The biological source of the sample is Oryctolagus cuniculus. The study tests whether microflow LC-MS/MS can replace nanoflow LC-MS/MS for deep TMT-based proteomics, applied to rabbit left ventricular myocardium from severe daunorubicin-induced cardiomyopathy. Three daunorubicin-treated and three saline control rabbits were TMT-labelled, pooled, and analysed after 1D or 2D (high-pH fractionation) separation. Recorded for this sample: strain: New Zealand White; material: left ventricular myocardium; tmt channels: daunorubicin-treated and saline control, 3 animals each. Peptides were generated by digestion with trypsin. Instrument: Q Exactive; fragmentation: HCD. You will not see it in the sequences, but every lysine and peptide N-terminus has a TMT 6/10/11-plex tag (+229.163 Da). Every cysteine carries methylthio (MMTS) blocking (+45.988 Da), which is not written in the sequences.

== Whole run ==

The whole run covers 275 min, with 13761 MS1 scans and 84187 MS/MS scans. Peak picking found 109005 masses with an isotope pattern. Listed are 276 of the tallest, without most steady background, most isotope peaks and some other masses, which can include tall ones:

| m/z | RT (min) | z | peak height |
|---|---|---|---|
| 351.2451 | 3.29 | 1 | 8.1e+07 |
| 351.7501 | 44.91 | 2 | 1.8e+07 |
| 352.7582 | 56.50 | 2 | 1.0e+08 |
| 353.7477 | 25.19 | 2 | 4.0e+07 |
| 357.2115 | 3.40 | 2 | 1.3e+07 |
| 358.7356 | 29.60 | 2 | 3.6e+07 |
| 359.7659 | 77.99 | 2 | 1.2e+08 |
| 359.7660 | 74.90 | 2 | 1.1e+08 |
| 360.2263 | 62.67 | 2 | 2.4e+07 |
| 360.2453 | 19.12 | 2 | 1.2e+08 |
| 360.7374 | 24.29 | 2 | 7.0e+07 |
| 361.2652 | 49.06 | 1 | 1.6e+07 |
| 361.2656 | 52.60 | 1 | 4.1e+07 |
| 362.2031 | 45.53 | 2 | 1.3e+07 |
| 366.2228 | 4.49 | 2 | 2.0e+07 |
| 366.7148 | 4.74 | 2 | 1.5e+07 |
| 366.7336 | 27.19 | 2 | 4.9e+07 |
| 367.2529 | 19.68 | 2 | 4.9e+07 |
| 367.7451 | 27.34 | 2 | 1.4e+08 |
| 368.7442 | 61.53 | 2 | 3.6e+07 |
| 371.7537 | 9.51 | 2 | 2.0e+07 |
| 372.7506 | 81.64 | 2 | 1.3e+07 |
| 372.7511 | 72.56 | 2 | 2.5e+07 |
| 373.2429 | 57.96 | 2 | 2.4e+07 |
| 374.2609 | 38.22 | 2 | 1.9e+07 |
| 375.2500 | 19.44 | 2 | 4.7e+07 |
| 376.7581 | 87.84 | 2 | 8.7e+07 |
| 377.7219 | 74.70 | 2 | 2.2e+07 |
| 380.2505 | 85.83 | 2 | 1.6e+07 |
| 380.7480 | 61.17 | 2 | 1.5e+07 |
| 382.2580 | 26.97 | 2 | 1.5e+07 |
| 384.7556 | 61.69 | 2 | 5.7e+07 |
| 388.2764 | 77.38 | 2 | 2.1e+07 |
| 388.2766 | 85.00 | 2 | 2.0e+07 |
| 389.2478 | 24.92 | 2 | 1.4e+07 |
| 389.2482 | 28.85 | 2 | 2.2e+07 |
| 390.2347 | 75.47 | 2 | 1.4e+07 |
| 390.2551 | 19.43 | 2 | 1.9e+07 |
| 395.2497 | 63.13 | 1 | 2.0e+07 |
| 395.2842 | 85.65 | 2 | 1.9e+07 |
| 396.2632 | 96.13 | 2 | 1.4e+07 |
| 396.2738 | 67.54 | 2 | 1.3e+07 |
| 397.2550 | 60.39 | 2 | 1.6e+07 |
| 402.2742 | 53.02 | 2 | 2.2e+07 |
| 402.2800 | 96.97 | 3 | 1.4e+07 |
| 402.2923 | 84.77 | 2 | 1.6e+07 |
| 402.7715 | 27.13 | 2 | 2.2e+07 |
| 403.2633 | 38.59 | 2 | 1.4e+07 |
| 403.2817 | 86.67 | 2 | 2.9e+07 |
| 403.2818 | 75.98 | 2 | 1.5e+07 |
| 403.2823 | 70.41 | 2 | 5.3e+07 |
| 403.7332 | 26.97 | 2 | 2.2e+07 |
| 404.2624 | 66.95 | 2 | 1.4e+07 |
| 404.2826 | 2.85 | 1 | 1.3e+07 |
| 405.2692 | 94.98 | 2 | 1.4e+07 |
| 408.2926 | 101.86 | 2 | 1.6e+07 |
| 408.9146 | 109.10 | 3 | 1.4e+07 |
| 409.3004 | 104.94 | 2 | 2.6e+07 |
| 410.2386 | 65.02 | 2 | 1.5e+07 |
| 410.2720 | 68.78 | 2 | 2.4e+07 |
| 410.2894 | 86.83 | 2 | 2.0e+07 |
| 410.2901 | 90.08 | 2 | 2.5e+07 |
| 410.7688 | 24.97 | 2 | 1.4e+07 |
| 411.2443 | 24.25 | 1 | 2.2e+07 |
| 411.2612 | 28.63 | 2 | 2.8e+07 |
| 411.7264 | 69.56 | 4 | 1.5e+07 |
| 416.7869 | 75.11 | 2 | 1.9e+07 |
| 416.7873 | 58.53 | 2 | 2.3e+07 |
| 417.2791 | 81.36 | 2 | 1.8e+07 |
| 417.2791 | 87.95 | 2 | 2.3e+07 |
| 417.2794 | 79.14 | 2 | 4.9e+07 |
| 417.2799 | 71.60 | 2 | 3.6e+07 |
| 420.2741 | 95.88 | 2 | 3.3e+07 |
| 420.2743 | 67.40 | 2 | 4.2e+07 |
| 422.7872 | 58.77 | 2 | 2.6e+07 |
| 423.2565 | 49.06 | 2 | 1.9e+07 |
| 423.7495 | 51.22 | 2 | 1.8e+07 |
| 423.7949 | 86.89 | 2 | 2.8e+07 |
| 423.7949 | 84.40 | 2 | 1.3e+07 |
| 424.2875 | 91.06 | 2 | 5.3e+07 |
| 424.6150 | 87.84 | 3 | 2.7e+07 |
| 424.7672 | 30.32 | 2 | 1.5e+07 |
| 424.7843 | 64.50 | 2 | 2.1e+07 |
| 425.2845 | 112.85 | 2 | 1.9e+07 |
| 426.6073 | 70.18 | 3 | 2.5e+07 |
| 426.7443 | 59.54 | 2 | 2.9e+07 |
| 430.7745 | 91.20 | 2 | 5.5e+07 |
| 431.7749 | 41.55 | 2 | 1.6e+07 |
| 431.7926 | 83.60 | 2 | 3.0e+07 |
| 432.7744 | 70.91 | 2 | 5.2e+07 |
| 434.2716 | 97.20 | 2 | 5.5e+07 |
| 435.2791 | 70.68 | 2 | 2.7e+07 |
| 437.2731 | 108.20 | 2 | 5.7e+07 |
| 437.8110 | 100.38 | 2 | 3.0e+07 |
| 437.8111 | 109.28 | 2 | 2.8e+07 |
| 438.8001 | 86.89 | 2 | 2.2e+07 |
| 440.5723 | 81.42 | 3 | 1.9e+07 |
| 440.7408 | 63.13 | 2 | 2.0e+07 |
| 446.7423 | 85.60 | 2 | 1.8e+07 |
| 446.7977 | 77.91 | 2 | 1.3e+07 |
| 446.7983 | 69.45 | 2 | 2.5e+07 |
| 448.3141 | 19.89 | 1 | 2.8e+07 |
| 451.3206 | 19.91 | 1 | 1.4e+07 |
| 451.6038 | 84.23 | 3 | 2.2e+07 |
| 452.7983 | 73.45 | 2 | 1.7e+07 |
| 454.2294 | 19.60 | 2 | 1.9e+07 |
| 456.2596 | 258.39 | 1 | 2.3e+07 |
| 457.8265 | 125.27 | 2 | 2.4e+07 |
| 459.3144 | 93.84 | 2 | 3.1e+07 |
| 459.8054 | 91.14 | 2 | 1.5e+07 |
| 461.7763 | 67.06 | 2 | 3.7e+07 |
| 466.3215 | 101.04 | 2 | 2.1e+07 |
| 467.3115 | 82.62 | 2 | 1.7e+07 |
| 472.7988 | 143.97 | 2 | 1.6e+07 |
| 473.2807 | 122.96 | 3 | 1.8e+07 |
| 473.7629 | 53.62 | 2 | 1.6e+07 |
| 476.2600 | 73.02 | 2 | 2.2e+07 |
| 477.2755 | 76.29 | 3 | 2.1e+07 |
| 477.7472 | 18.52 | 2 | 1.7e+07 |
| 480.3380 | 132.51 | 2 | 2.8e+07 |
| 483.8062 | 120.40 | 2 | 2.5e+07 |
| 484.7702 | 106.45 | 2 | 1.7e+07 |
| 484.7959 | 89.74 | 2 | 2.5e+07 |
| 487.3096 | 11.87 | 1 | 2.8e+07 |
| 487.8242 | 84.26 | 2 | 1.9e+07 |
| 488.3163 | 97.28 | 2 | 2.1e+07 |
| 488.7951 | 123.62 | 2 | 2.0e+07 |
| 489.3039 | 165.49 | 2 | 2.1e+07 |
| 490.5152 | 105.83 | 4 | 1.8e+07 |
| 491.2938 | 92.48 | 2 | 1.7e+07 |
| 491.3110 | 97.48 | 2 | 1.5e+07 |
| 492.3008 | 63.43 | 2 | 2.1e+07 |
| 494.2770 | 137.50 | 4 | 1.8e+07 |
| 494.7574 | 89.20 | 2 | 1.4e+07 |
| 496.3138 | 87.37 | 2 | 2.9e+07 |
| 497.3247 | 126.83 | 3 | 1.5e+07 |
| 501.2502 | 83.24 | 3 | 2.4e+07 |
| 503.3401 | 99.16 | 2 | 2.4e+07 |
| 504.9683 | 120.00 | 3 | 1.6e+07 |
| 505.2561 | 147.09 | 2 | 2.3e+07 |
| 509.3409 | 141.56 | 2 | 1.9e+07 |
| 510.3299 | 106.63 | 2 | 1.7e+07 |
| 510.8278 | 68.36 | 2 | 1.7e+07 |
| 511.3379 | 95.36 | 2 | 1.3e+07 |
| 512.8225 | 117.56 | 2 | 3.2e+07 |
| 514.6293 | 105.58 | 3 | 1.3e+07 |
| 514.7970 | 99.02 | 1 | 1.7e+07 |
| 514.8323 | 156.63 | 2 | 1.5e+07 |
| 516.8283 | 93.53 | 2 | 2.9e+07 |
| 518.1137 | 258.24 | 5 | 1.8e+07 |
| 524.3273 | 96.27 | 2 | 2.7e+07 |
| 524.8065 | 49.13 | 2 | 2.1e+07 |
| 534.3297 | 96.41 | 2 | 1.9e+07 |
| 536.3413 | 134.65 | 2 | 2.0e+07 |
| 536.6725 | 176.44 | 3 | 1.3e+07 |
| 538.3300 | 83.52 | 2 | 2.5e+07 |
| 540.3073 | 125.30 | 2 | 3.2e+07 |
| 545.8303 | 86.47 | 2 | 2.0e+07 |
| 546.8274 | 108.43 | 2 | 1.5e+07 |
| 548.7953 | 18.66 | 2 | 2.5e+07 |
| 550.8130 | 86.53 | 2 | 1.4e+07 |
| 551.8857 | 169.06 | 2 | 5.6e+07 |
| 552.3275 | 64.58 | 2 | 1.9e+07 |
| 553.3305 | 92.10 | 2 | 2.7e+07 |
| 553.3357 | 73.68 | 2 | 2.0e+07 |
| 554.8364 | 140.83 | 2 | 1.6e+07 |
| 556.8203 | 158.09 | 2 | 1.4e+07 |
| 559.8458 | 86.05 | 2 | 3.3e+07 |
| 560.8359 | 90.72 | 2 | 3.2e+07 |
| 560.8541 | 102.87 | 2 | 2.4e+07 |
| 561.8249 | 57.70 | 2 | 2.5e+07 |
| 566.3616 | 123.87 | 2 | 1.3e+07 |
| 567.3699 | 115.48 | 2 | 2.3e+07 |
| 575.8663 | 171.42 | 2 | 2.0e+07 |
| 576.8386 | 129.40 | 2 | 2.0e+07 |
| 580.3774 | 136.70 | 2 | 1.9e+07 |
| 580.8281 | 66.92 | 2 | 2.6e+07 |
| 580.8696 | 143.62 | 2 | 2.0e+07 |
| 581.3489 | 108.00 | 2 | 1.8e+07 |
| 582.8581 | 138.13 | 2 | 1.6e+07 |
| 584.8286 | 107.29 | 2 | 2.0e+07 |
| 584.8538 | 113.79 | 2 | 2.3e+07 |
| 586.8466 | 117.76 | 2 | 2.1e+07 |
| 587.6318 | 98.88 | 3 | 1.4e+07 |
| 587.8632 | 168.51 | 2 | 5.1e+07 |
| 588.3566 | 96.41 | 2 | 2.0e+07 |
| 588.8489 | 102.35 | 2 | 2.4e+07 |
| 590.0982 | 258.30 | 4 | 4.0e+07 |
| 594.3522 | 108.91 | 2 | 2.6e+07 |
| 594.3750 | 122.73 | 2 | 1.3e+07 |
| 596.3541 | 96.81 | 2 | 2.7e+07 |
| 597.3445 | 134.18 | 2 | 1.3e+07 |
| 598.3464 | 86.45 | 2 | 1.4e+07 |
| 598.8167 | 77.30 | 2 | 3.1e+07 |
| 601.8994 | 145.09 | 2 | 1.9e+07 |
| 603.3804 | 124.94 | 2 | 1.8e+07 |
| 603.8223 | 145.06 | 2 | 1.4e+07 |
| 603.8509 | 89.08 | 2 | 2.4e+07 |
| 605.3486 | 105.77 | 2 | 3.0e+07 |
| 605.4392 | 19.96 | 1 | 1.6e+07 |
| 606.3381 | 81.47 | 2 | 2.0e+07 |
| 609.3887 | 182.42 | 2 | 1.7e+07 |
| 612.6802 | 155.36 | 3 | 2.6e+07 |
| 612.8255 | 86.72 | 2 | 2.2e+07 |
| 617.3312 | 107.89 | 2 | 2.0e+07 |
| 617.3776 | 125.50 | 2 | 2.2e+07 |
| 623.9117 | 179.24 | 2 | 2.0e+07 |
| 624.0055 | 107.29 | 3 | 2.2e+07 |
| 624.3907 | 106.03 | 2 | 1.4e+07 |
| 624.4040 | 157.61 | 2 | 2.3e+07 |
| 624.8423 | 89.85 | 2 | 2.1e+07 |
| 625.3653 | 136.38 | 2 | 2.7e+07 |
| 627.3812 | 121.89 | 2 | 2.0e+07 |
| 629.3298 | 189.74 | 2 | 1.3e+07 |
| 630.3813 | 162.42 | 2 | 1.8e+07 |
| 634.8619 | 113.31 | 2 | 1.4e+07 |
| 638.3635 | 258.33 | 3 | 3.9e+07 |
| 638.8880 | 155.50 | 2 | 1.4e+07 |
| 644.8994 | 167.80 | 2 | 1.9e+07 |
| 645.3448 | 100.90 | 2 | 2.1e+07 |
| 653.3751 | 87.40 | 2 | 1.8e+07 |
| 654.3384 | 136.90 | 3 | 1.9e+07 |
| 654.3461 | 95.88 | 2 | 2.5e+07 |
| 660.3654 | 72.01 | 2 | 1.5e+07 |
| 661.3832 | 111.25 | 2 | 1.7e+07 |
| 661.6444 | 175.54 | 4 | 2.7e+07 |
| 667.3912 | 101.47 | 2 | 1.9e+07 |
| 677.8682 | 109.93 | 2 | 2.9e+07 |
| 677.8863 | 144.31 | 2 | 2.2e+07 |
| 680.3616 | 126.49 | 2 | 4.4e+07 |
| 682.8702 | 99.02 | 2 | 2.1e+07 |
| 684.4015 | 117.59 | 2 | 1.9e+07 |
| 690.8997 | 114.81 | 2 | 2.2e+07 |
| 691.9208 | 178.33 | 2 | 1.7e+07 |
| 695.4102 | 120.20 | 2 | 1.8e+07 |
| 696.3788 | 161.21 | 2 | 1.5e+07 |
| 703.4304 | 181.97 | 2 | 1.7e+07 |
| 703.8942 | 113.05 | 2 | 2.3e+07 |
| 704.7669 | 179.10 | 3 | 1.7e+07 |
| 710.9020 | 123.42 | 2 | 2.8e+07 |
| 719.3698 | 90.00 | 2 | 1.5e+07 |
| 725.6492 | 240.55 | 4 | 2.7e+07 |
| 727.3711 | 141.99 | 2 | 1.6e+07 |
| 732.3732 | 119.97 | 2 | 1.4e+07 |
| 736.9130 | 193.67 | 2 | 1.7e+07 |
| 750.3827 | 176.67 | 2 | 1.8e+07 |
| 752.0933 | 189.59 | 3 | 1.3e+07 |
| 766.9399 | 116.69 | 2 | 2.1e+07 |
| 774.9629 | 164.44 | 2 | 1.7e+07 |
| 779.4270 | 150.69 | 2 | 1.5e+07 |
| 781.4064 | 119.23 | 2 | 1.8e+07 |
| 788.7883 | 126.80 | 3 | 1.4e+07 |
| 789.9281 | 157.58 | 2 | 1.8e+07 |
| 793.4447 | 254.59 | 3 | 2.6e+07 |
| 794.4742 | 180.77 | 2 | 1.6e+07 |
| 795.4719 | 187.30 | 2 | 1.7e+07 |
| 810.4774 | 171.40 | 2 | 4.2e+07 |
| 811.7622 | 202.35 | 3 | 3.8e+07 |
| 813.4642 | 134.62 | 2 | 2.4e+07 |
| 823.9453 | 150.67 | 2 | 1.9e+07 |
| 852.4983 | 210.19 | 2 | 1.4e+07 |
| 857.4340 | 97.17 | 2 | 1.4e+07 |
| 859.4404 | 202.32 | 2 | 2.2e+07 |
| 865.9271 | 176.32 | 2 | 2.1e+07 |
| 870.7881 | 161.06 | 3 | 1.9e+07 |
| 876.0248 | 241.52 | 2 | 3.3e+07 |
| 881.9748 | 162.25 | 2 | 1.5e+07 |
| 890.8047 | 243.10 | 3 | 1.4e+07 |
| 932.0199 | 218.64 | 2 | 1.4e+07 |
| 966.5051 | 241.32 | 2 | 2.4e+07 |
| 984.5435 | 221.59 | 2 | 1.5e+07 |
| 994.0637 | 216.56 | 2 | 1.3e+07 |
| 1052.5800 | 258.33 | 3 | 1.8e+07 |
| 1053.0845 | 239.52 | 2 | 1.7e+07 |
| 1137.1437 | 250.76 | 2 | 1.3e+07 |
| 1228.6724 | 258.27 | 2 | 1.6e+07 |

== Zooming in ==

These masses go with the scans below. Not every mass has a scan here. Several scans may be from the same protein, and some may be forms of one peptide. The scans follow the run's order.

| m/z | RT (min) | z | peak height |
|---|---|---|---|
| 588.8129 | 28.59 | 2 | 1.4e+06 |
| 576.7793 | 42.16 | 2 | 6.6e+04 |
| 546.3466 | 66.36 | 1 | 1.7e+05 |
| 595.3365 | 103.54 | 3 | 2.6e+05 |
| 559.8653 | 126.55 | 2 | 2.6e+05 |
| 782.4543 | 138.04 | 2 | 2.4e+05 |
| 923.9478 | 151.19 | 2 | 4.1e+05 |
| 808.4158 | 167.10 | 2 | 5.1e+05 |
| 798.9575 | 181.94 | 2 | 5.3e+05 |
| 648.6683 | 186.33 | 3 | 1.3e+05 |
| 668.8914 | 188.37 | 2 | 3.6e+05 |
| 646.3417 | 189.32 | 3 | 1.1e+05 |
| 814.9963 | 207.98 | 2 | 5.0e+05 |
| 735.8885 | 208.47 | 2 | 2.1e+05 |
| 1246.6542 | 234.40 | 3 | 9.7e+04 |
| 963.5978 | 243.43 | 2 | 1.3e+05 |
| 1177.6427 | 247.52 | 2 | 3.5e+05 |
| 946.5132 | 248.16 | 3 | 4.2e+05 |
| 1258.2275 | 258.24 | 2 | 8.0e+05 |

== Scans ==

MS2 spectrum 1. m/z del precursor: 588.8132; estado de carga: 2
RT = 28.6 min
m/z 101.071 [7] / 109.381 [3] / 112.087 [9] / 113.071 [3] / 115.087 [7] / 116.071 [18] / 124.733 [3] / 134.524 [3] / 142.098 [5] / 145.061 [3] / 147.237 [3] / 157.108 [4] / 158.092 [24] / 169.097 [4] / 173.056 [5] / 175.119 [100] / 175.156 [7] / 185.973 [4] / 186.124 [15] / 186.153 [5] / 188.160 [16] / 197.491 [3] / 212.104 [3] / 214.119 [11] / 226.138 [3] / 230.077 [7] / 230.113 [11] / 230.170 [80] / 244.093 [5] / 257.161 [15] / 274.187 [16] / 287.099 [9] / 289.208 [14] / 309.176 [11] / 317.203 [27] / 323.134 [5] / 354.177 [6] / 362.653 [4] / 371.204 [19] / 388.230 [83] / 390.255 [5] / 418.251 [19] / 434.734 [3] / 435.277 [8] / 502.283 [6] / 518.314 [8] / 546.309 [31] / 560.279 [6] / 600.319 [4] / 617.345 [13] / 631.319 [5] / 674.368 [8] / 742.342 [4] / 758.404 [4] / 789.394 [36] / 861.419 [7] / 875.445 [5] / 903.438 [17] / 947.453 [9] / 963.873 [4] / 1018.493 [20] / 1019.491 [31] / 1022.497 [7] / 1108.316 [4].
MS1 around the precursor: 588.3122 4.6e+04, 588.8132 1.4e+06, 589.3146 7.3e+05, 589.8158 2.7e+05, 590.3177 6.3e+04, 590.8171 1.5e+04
Assigned peaks: imm(Q) 101.071, imm(R-NH3) 112.087, GD-CO internal 145.061, y_1-H2O 157.108, y_1-NH3 158.092, GD internal 173.056, y_1 175.119, NV-CO internal 186.124, TQ-H2O internal 212.104, NV internal 214.119, DN internal 230.077, TQ internal 230.113, cleaved tag 230.170, AGD internal 244.093, y_2-NH3 257.161, y_2 274.187, GDN internal 287.099, a_1 289.208, b_1 317.203, y_3-NH3 371.204, y_3 388.230, a_2 390.255, b_2 418.251, a_3 518.314, b_3 546.309, y_5 560.279, b_4-NH3 600.319, b_4 617.345, y_6 631.319, b_5 674.368, y_7-NH3 742.342, b_6 789.394, a_7 875.445, b_7 903.438
Leading candidate: STQAGDNVR, 99%

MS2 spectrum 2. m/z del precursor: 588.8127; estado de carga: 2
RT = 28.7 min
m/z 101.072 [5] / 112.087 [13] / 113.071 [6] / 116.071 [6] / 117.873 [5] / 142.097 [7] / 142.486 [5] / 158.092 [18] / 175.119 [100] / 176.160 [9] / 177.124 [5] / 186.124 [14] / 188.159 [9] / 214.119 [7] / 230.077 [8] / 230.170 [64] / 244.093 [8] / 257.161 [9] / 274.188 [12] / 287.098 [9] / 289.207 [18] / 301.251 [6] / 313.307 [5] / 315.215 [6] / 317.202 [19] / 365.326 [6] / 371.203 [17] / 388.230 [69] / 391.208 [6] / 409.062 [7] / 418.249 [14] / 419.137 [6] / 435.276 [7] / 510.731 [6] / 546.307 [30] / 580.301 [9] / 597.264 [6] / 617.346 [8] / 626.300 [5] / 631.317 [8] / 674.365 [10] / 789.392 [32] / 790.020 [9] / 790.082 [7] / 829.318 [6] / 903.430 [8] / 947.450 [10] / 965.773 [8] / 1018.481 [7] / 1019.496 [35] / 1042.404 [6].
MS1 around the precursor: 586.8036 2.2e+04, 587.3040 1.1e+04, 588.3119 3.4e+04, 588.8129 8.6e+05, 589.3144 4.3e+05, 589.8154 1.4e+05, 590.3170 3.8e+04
Same precursor as scan 1 and at about the same time. Shared peaks include that scan's b_4, b_5, b_6, b_7, y_1, y_2, y_3 and y_6.
Assigned peaks: imm(Q) 101.072, imm(R-NH3) 112.087, y_1-NH3 158.092, y_1 175.119, NV-CO internal 186.124, NV internal 214.119, DN internal 230.077, cleaved tag 230.170, AGD internal 244.093, y_2-NH3 257.161, y_2 274.188, GDN internal 287.098, a_1 289.207, b_1 317.202, y_3-NH3 371.203, y_3 388.230, b_2 418.249, b_3 546.307, precursor-NH3^2 580.301, b_4 617.346, y_6 631.317, b_5 674.365, b_6 789.392, b_7 903.430
Leading candidate: STQAGDNVR, 99%

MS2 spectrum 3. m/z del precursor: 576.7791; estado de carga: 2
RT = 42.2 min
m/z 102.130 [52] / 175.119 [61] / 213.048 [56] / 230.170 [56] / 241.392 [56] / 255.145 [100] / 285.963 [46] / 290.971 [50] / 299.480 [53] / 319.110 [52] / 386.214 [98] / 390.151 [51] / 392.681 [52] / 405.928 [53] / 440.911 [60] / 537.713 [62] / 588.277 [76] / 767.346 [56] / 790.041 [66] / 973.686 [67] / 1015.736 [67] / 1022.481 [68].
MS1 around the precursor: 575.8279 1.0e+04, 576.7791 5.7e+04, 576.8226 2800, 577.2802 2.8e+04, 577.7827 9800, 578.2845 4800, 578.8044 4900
Assigned peaks: y_1 175.119, cleaved tag 230.170, y_2-NH3 255.145, y_3 386.214, y_5 588.277, b_5 767.346
Leading candidate: GYDSDNPR, 45%

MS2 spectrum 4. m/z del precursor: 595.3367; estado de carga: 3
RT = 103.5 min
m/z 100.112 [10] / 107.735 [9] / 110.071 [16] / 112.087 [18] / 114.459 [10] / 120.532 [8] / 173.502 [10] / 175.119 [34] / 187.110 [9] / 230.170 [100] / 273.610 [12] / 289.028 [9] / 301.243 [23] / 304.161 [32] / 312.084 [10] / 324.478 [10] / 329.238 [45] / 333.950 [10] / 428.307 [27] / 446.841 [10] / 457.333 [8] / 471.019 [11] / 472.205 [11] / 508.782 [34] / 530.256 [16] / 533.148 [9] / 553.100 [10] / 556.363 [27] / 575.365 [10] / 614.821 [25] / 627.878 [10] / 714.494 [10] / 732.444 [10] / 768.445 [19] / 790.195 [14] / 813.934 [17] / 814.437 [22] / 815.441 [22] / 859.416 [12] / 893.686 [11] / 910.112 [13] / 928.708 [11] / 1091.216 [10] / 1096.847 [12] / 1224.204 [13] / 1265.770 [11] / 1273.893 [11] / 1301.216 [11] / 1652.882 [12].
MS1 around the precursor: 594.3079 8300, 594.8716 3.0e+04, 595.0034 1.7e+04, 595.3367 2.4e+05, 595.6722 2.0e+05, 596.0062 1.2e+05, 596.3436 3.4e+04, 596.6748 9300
Assigned peaks: imm(R-NH3) 112.087, y_1 175.119, cleaved tag 230.170, a_1 301.243, y_2 304.161, b_1 329.238, b_2 428.307, y_6^2 508.782, y_4 530.256, b_3 556.363, y_8^2 614.821, b_7^2 627.878, b_5 768.445
Leading candidate: VVQPDEKPEER, 99%

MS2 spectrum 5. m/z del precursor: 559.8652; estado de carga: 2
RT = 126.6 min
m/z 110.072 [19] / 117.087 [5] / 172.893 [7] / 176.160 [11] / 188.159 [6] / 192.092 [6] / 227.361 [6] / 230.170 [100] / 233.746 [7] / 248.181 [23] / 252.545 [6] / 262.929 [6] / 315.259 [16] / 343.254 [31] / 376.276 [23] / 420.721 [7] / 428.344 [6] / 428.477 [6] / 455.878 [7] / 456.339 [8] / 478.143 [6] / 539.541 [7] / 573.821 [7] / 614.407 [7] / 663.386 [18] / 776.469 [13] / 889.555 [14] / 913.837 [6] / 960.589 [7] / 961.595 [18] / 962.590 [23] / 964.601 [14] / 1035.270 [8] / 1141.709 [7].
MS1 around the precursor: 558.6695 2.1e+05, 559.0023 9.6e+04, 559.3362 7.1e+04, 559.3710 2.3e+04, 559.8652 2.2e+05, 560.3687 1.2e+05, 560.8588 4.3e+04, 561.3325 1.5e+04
Assigned peaks: none
Leading candidate: no peptide assigned

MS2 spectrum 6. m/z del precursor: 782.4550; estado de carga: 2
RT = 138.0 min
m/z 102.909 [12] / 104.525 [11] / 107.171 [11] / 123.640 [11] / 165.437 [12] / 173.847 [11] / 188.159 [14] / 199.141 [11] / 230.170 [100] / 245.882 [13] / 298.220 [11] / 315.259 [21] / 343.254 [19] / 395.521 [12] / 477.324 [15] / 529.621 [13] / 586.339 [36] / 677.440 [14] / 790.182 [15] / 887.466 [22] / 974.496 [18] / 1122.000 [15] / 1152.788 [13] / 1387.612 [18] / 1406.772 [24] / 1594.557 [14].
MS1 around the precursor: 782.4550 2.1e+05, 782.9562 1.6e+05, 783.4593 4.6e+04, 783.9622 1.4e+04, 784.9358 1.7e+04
Assigned peaks: cleaved tag 230.170, a_1 315.259, b_1 343.254, y_2 477.324, b_3 586.339, y_4 677.440, b_6 887.466, b_7 974.496
Leading candidate: IQDTEASLTK, 99%

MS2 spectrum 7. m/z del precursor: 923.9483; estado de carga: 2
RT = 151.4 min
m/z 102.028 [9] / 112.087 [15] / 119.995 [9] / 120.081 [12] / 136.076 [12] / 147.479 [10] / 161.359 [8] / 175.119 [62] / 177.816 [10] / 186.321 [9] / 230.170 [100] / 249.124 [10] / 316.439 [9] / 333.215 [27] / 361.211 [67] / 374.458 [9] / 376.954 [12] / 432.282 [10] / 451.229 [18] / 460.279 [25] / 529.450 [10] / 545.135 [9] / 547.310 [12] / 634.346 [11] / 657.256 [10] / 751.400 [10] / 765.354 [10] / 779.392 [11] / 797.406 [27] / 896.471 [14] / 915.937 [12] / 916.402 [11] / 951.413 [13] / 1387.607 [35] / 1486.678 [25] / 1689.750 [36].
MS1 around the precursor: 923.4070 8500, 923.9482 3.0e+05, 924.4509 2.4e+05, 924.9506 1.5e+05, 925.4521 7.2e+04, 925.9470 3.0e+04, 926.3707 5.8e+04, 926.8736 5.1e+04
Assigned peaks: imm(R-NH3) 112.087, imm(F) 120.081, imm(Y) 136.076, y_1 175.119, cleaved tag 230.170, a_1 333.215, b_1 361.211, a_2 432.282, y_3 451.229, b_2 460.279, b_3 547.310, b_4 634.346, y_6 765.354, b_5-H2O 779.392, b_5 797.406, b_6 896.471, y_8 951.413, y_12 1387.607, y_13 1486.678
Leading candidate: MVSSYVGENAEFER, 99%

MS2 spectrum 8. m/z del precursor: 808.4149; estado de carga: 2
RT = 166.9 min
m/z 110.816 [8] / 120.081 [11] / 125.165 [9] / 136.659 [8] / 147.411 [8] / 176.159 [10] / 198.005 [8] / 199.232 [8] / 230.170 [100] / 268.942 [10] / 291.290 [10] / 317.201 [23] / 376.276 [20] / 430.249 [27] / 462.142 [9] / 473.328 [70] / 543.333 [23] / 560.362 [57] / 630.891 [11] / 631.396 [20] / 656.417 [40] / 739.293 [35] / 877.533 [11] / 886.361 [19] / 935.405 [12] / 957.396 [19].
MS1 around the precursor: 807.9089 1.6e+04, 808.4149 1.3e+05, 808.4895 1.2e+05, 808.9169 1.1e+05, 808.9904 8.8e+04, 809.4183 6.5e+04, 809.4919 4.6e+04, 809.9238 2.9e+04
Assigned peaks: imm(F) 120.081, cleaved tag 230.170, b_1 317.201, y_1 376.276, y_2 473.328, y_3-NH3 543.333, y_3 560.362, b_5 739.293, y_6 877.533, b_6 886.361, b_7 957.396
Leading candidate: STGCDFAVSPK, 99%

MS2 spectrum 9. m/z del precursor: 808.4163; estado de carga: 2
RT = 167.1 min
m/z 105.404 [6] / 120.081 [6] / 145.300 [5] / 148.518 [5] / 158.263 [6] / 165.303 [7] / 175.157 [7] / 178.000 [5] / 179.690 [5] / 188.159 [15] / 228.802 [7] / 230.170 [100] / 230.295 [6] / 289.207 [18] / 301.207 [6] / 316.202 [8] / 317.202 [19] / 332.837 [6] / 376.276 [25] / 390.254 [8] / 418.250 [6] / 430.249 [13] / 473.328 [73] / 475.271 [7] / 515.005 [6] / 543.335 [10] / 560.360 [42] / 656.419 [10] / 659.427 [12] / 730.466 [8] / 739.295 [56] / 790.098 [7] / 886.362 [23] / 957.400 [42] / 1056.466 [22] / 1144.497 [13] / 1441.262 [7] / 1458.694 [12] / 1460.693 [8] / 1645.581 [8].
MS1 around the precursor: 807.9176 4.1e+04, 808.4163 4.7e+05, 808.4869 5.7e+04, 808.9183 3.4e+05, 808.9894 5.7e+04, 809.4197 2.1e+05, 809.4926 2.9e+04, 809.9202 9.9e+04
Same precursor as scan 8 and at about the same time. Shared peaks include that scan's b_1, b_5, b_6, b_7, y_1, y_2 and y_3.
Assigned peaks: imm(F) 120.081, cleaved tag 230.170, a_1 289.207, b_1 317.202, y_1 376.276, a_2 390.254, b_2 418.250, y_2 473.328, b_3 475.271, y_3-NH3 543.335, y_3 560.360, y_4 659.427, y_5 730.466, b_5 739.295, b_6 886.362, b_7 957.400, b_8 1056.466
Leading candidate: STGCDFAVSPK, 99%

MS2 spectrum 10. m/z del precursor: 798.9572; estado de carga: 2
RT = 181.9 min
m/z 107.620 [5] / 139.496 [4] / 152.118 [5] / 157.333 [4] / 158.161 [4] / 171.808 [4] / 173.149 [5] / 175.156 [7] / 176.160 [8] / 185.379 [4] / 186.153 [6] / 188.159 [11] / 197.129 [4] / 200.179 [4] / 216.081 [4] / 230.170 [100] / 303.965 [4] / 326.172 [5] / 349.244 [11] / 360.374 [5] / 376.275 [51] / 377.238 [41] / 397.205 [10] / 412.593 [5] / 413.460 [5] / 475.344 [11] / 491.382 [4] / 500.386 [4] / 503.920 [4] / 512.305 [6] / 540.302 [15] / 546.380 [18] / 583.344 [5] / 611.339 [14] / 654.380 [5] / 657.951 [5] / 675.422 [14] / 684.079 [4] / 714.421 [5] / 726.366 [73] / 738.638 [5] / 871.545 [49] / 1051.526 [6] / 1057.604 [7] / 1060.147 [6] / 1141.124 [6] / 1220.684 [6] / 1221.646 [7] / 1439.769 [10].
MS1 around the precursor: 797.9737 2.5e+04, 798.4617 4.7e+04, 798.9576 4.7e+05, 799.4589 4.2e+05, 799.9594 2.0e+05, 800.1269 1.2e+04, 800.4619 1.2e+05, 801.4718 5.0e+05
Assigned peaks: PV internal 197.129, cleaved tag 230.170, PVE internal 326.172, a_1 349.244, y_1 376.275, b_1 377.238, PVEA internal 397.205, y_2 475.344, a_2 512.305, b_2 540.302, y_3 546.380, a_3 583.344, b_3 611.339, y_4 675.422, b_4 726.366, y_6 871.545, b_7 1051.526, y_8 1057.604
Leading candidate: FYADPVEAVK, 99%

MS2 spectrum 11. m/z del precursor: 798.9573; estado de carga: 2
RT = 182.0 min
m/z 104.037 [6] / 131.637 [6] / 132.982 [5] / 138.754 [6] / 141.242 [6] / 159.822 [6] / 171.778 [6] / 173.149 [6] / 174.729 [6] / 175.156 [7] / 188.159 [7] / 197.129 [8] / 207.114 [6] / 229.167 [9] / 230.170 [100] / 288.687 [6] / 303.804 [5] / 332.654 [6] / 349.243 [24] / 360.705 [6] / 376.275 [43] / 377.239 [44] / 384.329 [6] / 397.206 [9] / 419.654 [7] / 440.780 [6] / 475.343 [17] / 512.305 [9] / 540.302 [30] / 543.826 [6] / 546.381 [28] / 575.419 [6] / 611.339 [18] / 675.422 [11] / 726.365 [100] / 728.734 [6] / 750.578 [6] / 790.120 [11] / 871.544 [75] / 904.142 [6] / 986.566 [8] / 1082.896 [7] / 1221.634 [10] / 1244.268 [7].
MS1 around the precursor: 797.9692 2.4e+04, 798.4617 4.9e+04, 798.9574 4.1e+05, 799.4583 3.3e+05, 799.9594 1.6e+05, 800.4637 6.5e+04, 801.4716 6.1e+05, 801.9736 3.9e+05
The same precursor as scan 10 and at about the same time. Shared peaks include that scan's b_2, b_3, b_4, y_1, y_2, y_3, y_4 and y_6.
Assigned peaks: PV internal 197.129, cleaved tag 230.170, a_1 349.243, y_1 376.275, b_1 377.239, PVEA internal 397.206, y_2 475.343, a_2 512.305, b_2 540.302, y_3 546.381, b_3 611.339, y_4 675.422, b_4 726.365, y_6 871.544, y_7 986.566, b_9 1221.634
Leading candidate: FYADPVEAVK, 99%

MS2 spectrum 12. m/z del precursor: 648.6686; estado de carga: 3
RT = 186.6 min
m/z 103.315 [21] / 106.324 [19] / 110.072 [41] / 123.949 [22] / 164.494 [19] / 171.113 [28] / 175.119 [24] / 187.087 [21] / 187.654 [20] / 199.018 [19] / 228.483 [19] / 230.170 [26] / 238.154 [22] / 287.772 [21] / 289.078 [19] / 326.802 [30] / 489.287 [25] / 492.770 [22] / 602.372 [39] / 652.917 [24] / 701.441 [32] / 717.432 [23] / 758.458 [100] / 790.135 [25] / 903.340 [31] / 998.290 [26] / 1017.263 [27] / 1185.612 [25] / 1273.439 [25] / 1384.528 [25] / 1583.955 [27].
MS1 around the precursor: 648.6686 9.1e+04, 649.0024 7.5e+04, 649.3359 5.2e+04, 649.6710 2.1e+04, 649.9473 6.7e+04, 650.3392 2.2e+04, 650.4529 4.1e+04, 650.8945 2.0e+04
Assigned peaks: imm(H) 110.072, y_1 175.119, cleaved tag 230.170, b_3 489.287, b_4 602.372, b_5 701.441, b_6 758.458, y_7 903.340
Leading candidate: TTGLVGLAVCESPHER, 90%

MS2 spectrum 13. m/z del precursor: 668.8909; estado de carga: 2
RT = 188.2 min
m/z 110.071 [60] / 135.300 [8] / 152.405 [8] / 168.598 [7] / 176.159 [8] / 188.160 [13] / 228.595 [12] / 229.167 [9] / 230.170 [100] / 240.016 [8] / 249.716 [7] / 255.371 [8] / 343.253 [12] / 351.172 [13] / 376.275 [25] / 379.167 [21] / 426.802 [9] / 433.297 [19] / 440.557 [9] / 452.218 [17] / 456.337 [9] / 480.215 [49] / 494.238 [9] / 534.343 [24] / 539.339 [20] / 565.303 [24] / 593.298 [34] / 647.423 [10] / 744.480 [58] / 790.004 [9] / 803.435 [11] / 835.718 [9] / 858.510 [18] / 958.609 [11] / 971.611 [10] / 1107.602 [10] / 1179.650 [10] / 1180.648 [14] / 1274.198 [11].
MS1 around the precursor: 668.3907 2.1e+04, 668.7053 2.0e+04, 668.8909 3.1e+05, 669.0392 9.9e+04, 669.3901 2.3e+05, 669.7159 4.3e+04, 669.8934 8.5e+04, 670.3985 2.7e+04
Assigned peaks: cleaved tag 230.170, a_1 351.172, y_1 376.275, b_1 379.167, y_2 433.297, a_2 452.218, b_2 480.215, y_3 534.343, a_3 565.303, b_3 593.298, y_4 647.423, y_5 744.480, b_5 803.435, y_7 958.609
Leading candidate: CTLPLTGK, 99%

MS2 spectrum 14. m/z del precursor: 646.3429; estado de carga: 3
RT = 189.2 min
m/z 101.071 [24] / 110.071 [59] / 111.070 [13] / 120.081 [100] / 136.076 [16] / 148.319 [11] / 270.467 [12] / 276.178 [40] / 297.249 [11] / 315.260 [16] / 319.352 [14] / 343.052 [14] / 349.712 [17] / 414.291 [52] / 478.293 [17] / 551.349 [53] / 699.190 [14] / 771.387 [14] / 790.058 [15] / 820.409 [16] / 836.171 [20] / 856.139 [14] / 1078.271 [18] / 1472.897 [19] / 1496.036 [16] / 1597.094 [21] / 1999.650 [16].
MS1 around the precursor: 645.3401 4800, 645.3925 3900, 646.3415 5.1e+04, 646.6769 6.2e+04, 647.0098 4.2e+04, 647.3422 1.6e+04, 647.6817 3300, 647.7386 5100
Assigned peaks: imm(Q) 101.071, imm(H) 110.071, imm(F) 120.081, imm(Y) 136.076, b_3^2 276.178, a_1 315.260, b_4^2 349.712, b_2 414.291, b_3 551.349, y_6 820.409
Leading candidate: IAHFQYQWSLMQR, 50%

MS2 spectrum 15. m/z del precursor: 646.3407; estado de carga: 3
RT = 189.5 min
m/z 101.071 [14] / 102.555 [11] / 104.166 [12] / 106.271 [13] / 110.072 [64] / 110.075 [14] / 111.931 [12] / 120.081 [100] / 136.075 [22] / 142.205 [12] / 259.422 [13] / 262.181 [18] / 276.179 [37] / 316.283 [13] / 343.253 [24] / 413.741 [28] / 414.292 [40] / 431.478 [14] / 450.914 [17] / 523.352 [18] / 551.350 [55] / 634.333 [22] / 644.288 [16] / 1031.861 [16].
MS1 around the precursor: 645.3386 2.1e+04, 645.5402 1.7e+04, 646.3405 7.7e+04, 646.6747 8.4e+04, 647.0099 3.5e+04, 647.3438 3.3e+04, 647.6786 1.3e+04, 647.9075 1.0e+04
Assigned peaks: imm(Q) 101.071, imm(H) 110.072, imm(F) 120.081, imm(Y) 136.075, b_3^2 276.179, b_1 343.253, b_5^2 413.741, b_2 414.292, a_3 523.352, b_3 551.350, y_5 634.333
Leading candidate: IAHFQYQWSLMQR, 75%

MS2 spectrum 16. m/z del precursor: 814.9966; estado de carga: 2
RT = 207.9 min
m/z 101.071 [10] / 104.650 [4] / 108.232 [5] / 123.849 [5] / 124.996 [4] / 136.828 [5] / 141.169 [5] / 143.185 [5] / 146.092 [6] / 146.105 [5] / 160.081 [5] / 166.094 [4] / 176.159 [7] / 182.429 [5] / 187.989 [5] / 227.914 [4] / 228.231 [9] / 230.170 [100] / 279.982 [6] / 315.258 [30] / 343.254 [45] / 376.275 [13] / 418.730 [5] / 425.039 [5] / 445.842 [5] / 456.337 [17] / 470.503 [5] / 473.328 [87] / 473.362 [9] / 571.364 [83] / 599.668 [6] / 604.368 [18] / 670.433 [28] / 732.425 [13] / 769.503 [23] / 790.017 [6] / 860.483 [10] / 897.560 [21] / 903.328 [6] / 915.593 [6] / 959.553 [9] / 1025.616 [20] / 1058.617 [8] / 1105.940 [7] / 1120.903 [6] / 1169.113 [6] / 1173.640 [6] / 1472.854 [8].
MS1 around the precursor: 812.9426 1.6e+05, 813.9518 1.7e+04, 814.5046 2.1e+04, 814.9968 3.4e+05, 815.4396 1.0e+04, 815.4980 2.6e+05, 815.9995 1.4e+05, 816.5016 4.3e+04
Assigned peaks: imm(Q) 101.071, cleaved tag 230.170, a_1 315.258, b_1 343.254, y_1 376.275, b_2 456.337, y_2 473.328, b_3 571.364, y_3 604.368, b_4 670.433, y_4 732.425, b_5 769.503, y_5 860.483, b_6 897.560, y_6 959.553, b_7 1025.616, y_7 1058.617, y_8 1173.640
Leading candidate: ILDVVQQMPK, 99%

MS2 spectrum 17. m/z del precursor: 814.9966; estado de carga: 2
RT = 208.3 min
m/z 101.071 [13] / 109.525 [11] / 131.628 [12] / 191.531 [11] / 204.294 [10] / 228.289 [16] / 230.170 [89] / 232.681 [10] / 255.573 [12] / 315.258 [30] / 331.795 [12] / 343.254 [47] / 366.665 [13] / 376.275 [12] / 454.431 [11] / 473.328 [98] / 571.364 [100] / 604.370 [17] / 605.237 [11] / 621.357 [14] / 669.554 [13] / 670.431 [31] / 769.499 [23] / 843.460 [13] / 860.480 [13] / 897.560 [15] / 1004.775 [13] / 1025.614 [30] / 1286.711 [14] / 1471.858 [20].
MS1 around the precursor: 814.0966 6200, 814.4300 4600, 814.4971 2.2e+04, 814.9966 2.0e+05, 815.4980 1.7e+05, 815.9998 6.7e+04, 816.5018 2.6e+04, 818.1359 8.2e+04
The same precursor as scan 16 and at about the same time. Shared peaks include scan 16's b_4, b_5, b_6, b_7, y_1, y_2, y_3 and y_5.
Assigned peaks: imm(Q) 101.071, cleaved tag 230.170, a_1 315.258, b_1 343.254, y_1 376.275, y_2 473.328, b_3 571.364, y_3 604.370, b_4 670.431, b_5 769.499, y_5-NH3 843.460, y_5 860.480, b_6 897.560, b_7 1025.614
Leading candidate: ILDVVQQMPK, 99%

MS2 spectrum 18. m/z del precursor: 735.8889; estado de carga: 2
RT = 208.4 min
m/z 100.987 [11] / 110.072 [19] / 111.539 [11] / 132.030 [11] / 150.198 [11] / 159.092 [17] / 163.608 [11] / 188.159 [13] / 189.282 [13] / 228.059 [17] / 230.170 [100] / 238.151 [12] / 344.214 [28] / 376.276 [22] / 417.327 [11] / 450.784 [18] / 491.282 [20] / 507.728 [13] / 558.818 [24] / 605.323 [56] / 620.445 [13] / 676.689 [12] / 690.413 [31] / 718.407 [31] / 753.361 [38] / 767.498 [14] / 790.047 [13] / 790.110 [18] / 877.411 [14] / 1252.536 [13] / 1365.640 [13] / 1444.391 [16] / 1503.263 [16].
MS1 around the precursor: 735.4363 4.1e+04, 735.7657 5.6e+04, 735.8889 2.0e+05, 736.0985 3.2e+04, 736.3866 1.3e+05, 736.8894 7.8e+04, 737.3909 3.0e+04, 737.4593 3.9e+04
Assigned peaks: cleaved tag 230.170, b_1 344.214, y_1 376.276, b_2 491.282, b_3 605.323, a_4 690.413, b_4 718.407, y_4 753.361
Leading candidate: NFNLPMCK, 98%

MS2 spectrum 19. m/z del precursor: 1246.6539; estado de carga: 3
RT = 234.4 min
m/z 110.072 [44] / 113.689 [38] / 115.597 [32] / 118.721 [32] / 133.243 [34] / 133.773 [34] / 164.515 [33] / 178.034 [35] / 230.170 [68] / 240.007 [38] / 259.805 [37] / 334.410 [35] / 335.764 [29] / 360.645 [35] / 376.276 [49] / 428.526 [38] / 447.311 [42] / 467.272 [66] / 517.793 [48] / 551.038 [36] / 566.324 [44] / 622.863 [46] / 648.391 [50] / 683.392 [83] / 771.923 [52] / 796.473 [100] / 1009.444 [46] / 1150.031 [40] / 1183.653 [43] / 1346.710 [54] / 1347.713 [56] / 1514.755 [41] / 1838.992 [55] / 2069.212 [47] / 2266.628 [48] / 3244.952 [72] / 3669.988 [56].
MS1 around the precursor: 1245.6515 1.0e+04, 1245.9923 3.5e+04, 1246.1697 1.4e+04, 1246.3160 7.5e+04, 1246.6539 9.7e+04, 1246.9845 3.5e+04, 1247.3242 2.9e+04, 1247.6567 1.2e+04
Assigned peaks: imm(H) 110.072, cleaved tag 230.170, y_1 376.276, y_2 447.311, b_7^2 467.272, b_8^2 517.793, b_9^2 566.324, b_10^2 622.863, y_4 648.391, b_5 683.392, b_6 796.473, y_9 1183.653, y_10 1346.710, y_10 13C 1347.713
Leading candidate: EAGPVIHTPLVDTISEEGDTVYFTSSISNAK picked at isotope +2, 90%

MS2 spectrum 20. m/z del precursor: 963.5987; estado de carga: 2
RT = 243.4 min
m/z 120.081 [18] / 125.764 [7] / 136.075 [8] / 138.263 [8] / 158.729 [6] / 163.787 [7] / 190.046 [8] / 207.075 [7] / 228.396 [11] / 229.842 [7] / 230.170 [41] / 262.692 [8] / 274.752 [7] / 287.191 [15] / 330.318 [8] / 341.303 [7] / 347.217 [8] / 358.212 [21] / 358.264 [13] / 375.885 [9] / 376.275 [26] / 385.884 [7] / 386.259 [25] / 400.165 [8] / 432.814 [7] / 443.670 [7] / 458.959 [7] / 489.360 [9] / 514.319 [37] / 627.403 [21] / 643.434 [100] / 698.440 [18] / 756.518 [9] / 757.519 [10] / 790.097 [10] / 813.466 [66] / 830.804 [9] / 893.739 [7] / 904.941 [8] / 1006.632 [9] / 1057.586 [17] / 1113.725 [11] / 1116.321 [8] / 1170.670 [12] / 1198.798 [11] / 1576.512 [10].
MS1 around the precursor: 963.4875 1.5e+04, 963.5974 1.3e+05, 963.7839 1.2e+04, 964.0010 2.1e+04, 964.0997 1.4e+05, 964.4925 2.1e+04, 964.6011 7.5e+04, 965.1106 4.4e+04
Assigned peaks: imm(F) 120.081, cleaved tag 230.170, b_1 287.191, PFL internal 358.212, a_2 358.264, y_1 376.275, b_2 386.259, y_2 489.360, b_3 514.319, b_4 627.403, y_4 643.434, b_5 698.440, y_5 756.518, b_6 813.466, b_8 1057.586, y_8 1113.725, b_9 1170.670
Leading candidate: GVQIADPFLLPGIK, 99%

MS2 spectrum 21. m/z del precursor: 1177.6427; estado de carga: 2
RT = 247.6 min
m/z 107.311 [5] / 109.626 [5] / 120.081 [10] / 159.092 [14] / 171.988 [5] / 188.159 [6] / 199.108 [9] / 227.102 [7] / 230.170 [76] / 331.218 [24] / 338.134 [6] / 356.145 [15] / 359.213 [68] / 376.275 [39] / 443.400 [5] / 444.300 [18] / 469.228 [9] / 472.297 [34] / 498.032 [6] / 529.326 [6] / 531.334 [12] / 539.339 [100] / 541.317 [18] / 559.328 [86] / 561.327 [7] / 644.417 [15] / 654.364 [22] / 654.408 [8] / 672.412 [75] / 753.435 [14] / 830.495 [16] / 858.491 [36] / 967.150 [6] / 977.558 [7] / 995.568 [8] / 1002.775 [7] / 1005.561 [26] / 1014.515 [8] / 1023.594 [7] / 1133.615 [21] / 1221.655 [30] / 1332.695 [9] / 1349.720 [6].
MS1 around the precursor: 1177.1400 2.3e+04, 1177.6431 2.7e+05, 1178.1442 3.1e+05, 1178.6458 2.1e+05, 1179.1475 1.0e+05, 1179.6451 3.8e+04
Assigned peaks: imm(F) 120.081, imm(W) 159.092, PE-CO internal 199.108, PE internal 227.102, cleaved tag 230.170, a_1 331.218, PEE-H2O internal 338.134, PEE internal 356.145, b_1 359.213, y_1 376.275, a_2 444.300, PEEL internal 469.228, b_2 472.297, a_3 531.334, y_2 539.339, b_3-H2O 541.317, b_3 559.328, a_4 644.417, y_3 654.364, b_4-H2O 654.408, b_4 672.412, y_4 753.435, a_5 830.495, b_5 858.491, y_6-H2O 977.558, y_6 995.568, b_6 1005.561, b_7 1133.615, y_8 1221.655, y_9-NH3 1332.695, y_9 1349.720
Leading candidate: EISLWFQPEELVDYK, 99%

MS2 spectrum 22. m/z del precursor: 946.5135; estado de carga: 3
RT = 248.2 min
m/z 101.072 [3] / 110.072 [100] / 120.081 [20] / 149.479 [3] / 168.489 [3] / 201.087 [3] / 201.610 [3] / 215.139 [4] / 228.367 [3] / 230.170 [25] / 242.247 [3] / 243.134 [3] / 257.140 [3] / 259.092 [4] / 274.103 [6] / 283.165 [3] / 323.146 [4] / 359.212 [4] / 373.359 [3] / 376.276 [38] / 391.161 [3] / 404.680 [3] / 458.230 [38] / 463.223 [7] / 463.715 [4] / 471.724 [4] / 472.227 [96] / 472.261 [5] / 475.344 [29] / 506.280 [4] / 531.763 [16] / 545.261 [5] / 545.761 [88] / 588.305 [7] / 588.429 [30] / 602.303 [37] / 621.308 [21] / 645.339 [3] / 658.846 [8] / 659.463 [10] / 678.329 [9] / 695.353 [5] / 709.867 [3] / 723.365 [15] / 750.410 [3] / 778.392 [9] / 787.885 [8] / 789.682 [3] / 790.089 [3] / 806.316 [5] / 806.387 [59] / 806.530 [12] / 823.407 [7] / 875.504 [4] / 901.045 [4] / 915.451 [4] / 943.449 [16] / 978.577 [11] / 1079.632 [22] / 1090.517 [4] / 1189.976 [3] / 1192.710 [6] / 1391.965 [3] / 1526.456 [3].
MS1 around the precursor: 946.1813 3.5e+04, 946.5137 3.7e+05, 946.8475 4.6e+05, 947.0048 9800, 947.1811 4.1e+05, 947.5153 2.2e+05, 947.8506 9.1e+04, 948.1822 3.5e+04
Assigned peaks: imm(Q) 101.072, imm(H) 110.072, imm(F) 120.081, EA internal 201.087, IT internal 215.139, cleaved tag 230.170, LE internal 243.134, EE internal 259.092, TGD internal 274.103, GQH internal 323.146, b_1 359.212, y_1 376.276, GDFA internal 391.161, b_6-H2O^2 463.223, b_6-NH3^2 463.715, b_6^2 472.227, y_2 475.344, b_2 506.280, b_7^2 545.761, y_3 588.429, b_8^2 602.303, b_3 621.308, b_9^2 658.846, y_4 659.463, b_4 678.329, b_10^2 723.365, a_5 778.392, b_11^2 787.885, b_5 806.387, y_5 806.530, b_12^2 823.407, a_6 915.451, b_6 943.449, y_7 978.577, y_8 1079.632, b_7 1090.517, y_9 1192.710
Leading candidate: EFN[Deamidated]GQHFILEEAITGDFALVK, 99%

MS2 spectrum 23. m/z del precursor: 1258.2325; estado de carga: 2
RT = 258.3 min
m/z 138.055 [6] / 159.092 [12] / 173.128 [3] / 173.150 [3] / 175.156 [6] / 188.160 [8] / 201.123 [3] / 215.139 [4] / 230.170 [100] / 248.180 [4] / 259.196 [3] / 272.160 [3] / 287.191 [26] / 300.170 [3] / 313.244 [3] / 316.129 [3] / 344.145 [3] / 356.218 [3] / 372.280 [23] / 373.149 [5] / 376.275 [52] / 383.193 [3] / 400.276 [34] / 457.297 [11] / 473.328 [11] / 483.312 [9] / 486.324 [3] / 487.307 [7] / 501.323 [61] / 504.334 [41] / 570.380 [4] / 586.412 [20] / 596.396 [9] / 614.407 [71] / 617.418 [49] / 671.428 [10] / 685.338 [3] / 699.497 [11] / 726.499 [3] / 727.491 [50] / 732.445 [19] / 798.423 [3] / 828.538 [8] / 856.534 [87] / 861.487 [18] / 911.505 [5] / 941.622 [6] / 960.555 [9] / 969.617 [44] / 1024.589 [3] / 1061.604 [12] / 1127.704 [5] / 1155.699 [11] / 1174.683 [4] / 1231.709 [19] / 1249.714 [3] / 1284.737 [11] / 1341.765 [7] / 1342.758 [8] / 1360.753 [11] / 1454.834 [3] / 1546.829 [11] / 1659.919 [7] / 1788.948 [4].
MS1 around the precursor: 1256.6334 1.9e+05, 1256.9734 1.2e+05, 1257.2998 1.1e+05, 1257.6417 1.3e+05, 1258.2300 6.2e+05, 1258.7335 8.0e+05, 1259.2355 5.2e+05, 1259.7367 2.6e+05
Assigned peaks: imm(W) 159.092, TV-CO internal 173.128, TV internal 201.123, LT internal 215.139, cleaved tag 230.170, a_1 259.196, GLT internal 272.160, b_1 287.191, LW internal 300.170, WE internal 316.129, VED internal 344.145, LIE internal 356.218, a_2 372.280, WEG internal 373.149, y_1 376.275, b_2 400.276, a_3 473.328, b_3-H2O 483.312, y_2-H2O 486.324, y_2-NH3 487.307, b_3 501.323, y_2 504.334, a_4 586.412, b_4-H2O 596.396, b_4 614.407, y_3 617.418, a_5 699.497, b_5 727.491, y_4 732.445, a_6 828.538, b_6 856.534, y_5 861.487, a_7 941.622, y_6 960.555, b_7 969.617, y_7 1061.604, a_8 1127.704, b_8 1155.699, y_8 1174.683, y_9 1231.709, precursor-NH3^2 1249.714, b_9 1284.737, b_10 1341.765, b_10 13C 1342.758, y_10 1360.753, b_11 1454.834, y_11 1546.829, y_12 1659.919, y_13 1788.948
Leading candidate: GLTLIELWEGLTVEDIQK, 99%

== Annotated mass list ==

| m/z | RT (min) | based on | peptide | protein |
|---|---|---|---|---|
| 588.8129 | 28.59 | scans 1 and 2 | STQAGDNVR | OXCT1 |
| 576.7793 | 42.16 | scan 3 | GYDSDNPR (only a guess) | MMUT, if the peptide is right |
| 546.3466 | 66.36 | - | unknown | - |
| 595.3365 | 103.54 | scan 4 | VVQPDEKPEER | ART3 |
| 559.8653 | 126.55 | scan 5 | unknown | - |
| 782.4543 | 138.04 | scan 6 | IQDTEASLTK | Titin (Q9N0H3) |
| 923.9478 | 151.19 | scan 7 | MVSSYVGENAEFER | OXCT1 |
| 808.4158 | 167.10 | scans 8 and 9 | STGCDFAVSPK | OXCT1 |
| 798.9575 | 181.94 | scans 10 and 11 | FYADPVEAVK | OXCT1 |
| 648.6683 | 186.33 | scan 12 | TTGLVGLAVCESPHER | NDUFA5 |
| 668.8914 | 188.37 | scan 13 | CTLPLTGK | OXCT1 |
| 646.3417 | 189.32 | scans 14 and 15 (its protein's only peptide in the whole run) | IAHFQYQWSLMQR (uncertain) | NADH dehydrogenase [ubiquinone] 1 alpha subcomplex subunit 1 (A0A5F9DH89), if the peptide is right (rests on one peptide) |
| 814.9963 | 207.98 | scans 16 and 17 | ILDVVQQMPK | NDUFA5 |
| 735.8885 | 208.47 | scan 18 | NFNLPMCK | OXCT1 |
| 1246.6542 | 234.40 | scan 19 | EAGPVIHTPLVDTISEEGDTVYFTSSISNAK picked at isotope +2 | Titin (Q9N0H3) |
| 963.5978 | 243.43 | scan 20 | GVQIADPFLLPGIK | ART3 |
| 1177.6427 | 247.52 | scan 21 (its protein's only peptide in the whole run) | EISLWFQPEELVDYK | NME1 (rests on one peptide) |
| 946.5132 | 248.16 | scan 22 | EFN[Deamidated]GQHFILEEAITGDFALVK | OXCT1 |
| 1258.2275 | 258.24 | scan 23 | GLTLIELWEGLTVEDIQK | OXCT1 |

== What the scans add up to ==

- Scans 1, 2, 7, 8, 9, 10, 11, 13, 18, 22 and 23: 8 peptides of Succinyl-CoA:3-ketoacid-coenzyme A transferase (OXCT1, A0A5F9D0E7). These scans cover residues 42-51, 111-124, 191-211, 229-236, 294-302, 456-463 and 483-511 of its 520 residues.
- Scans 4 and 20: 2 peptides of NAD(P)(+)--arginine ADP-ribosyltransferase (ART3, A0A5F9C2N4). These scans cover residues 302-326 of its 419 residues.
- Scans 6 and 19: 2 peptides of Titin (Q9N0H3). These scans cover residues 181-221 of its 263 residues.
- Scans 12, 16 and 17: 2 peptides of NADH dehydrogenase [ubiquinone] 1 alpha subcomplex subunit 5 (NDUFA5, A0A5F9C8N4). These scans cover residues 34-49 and 57-66 of its 142 residues.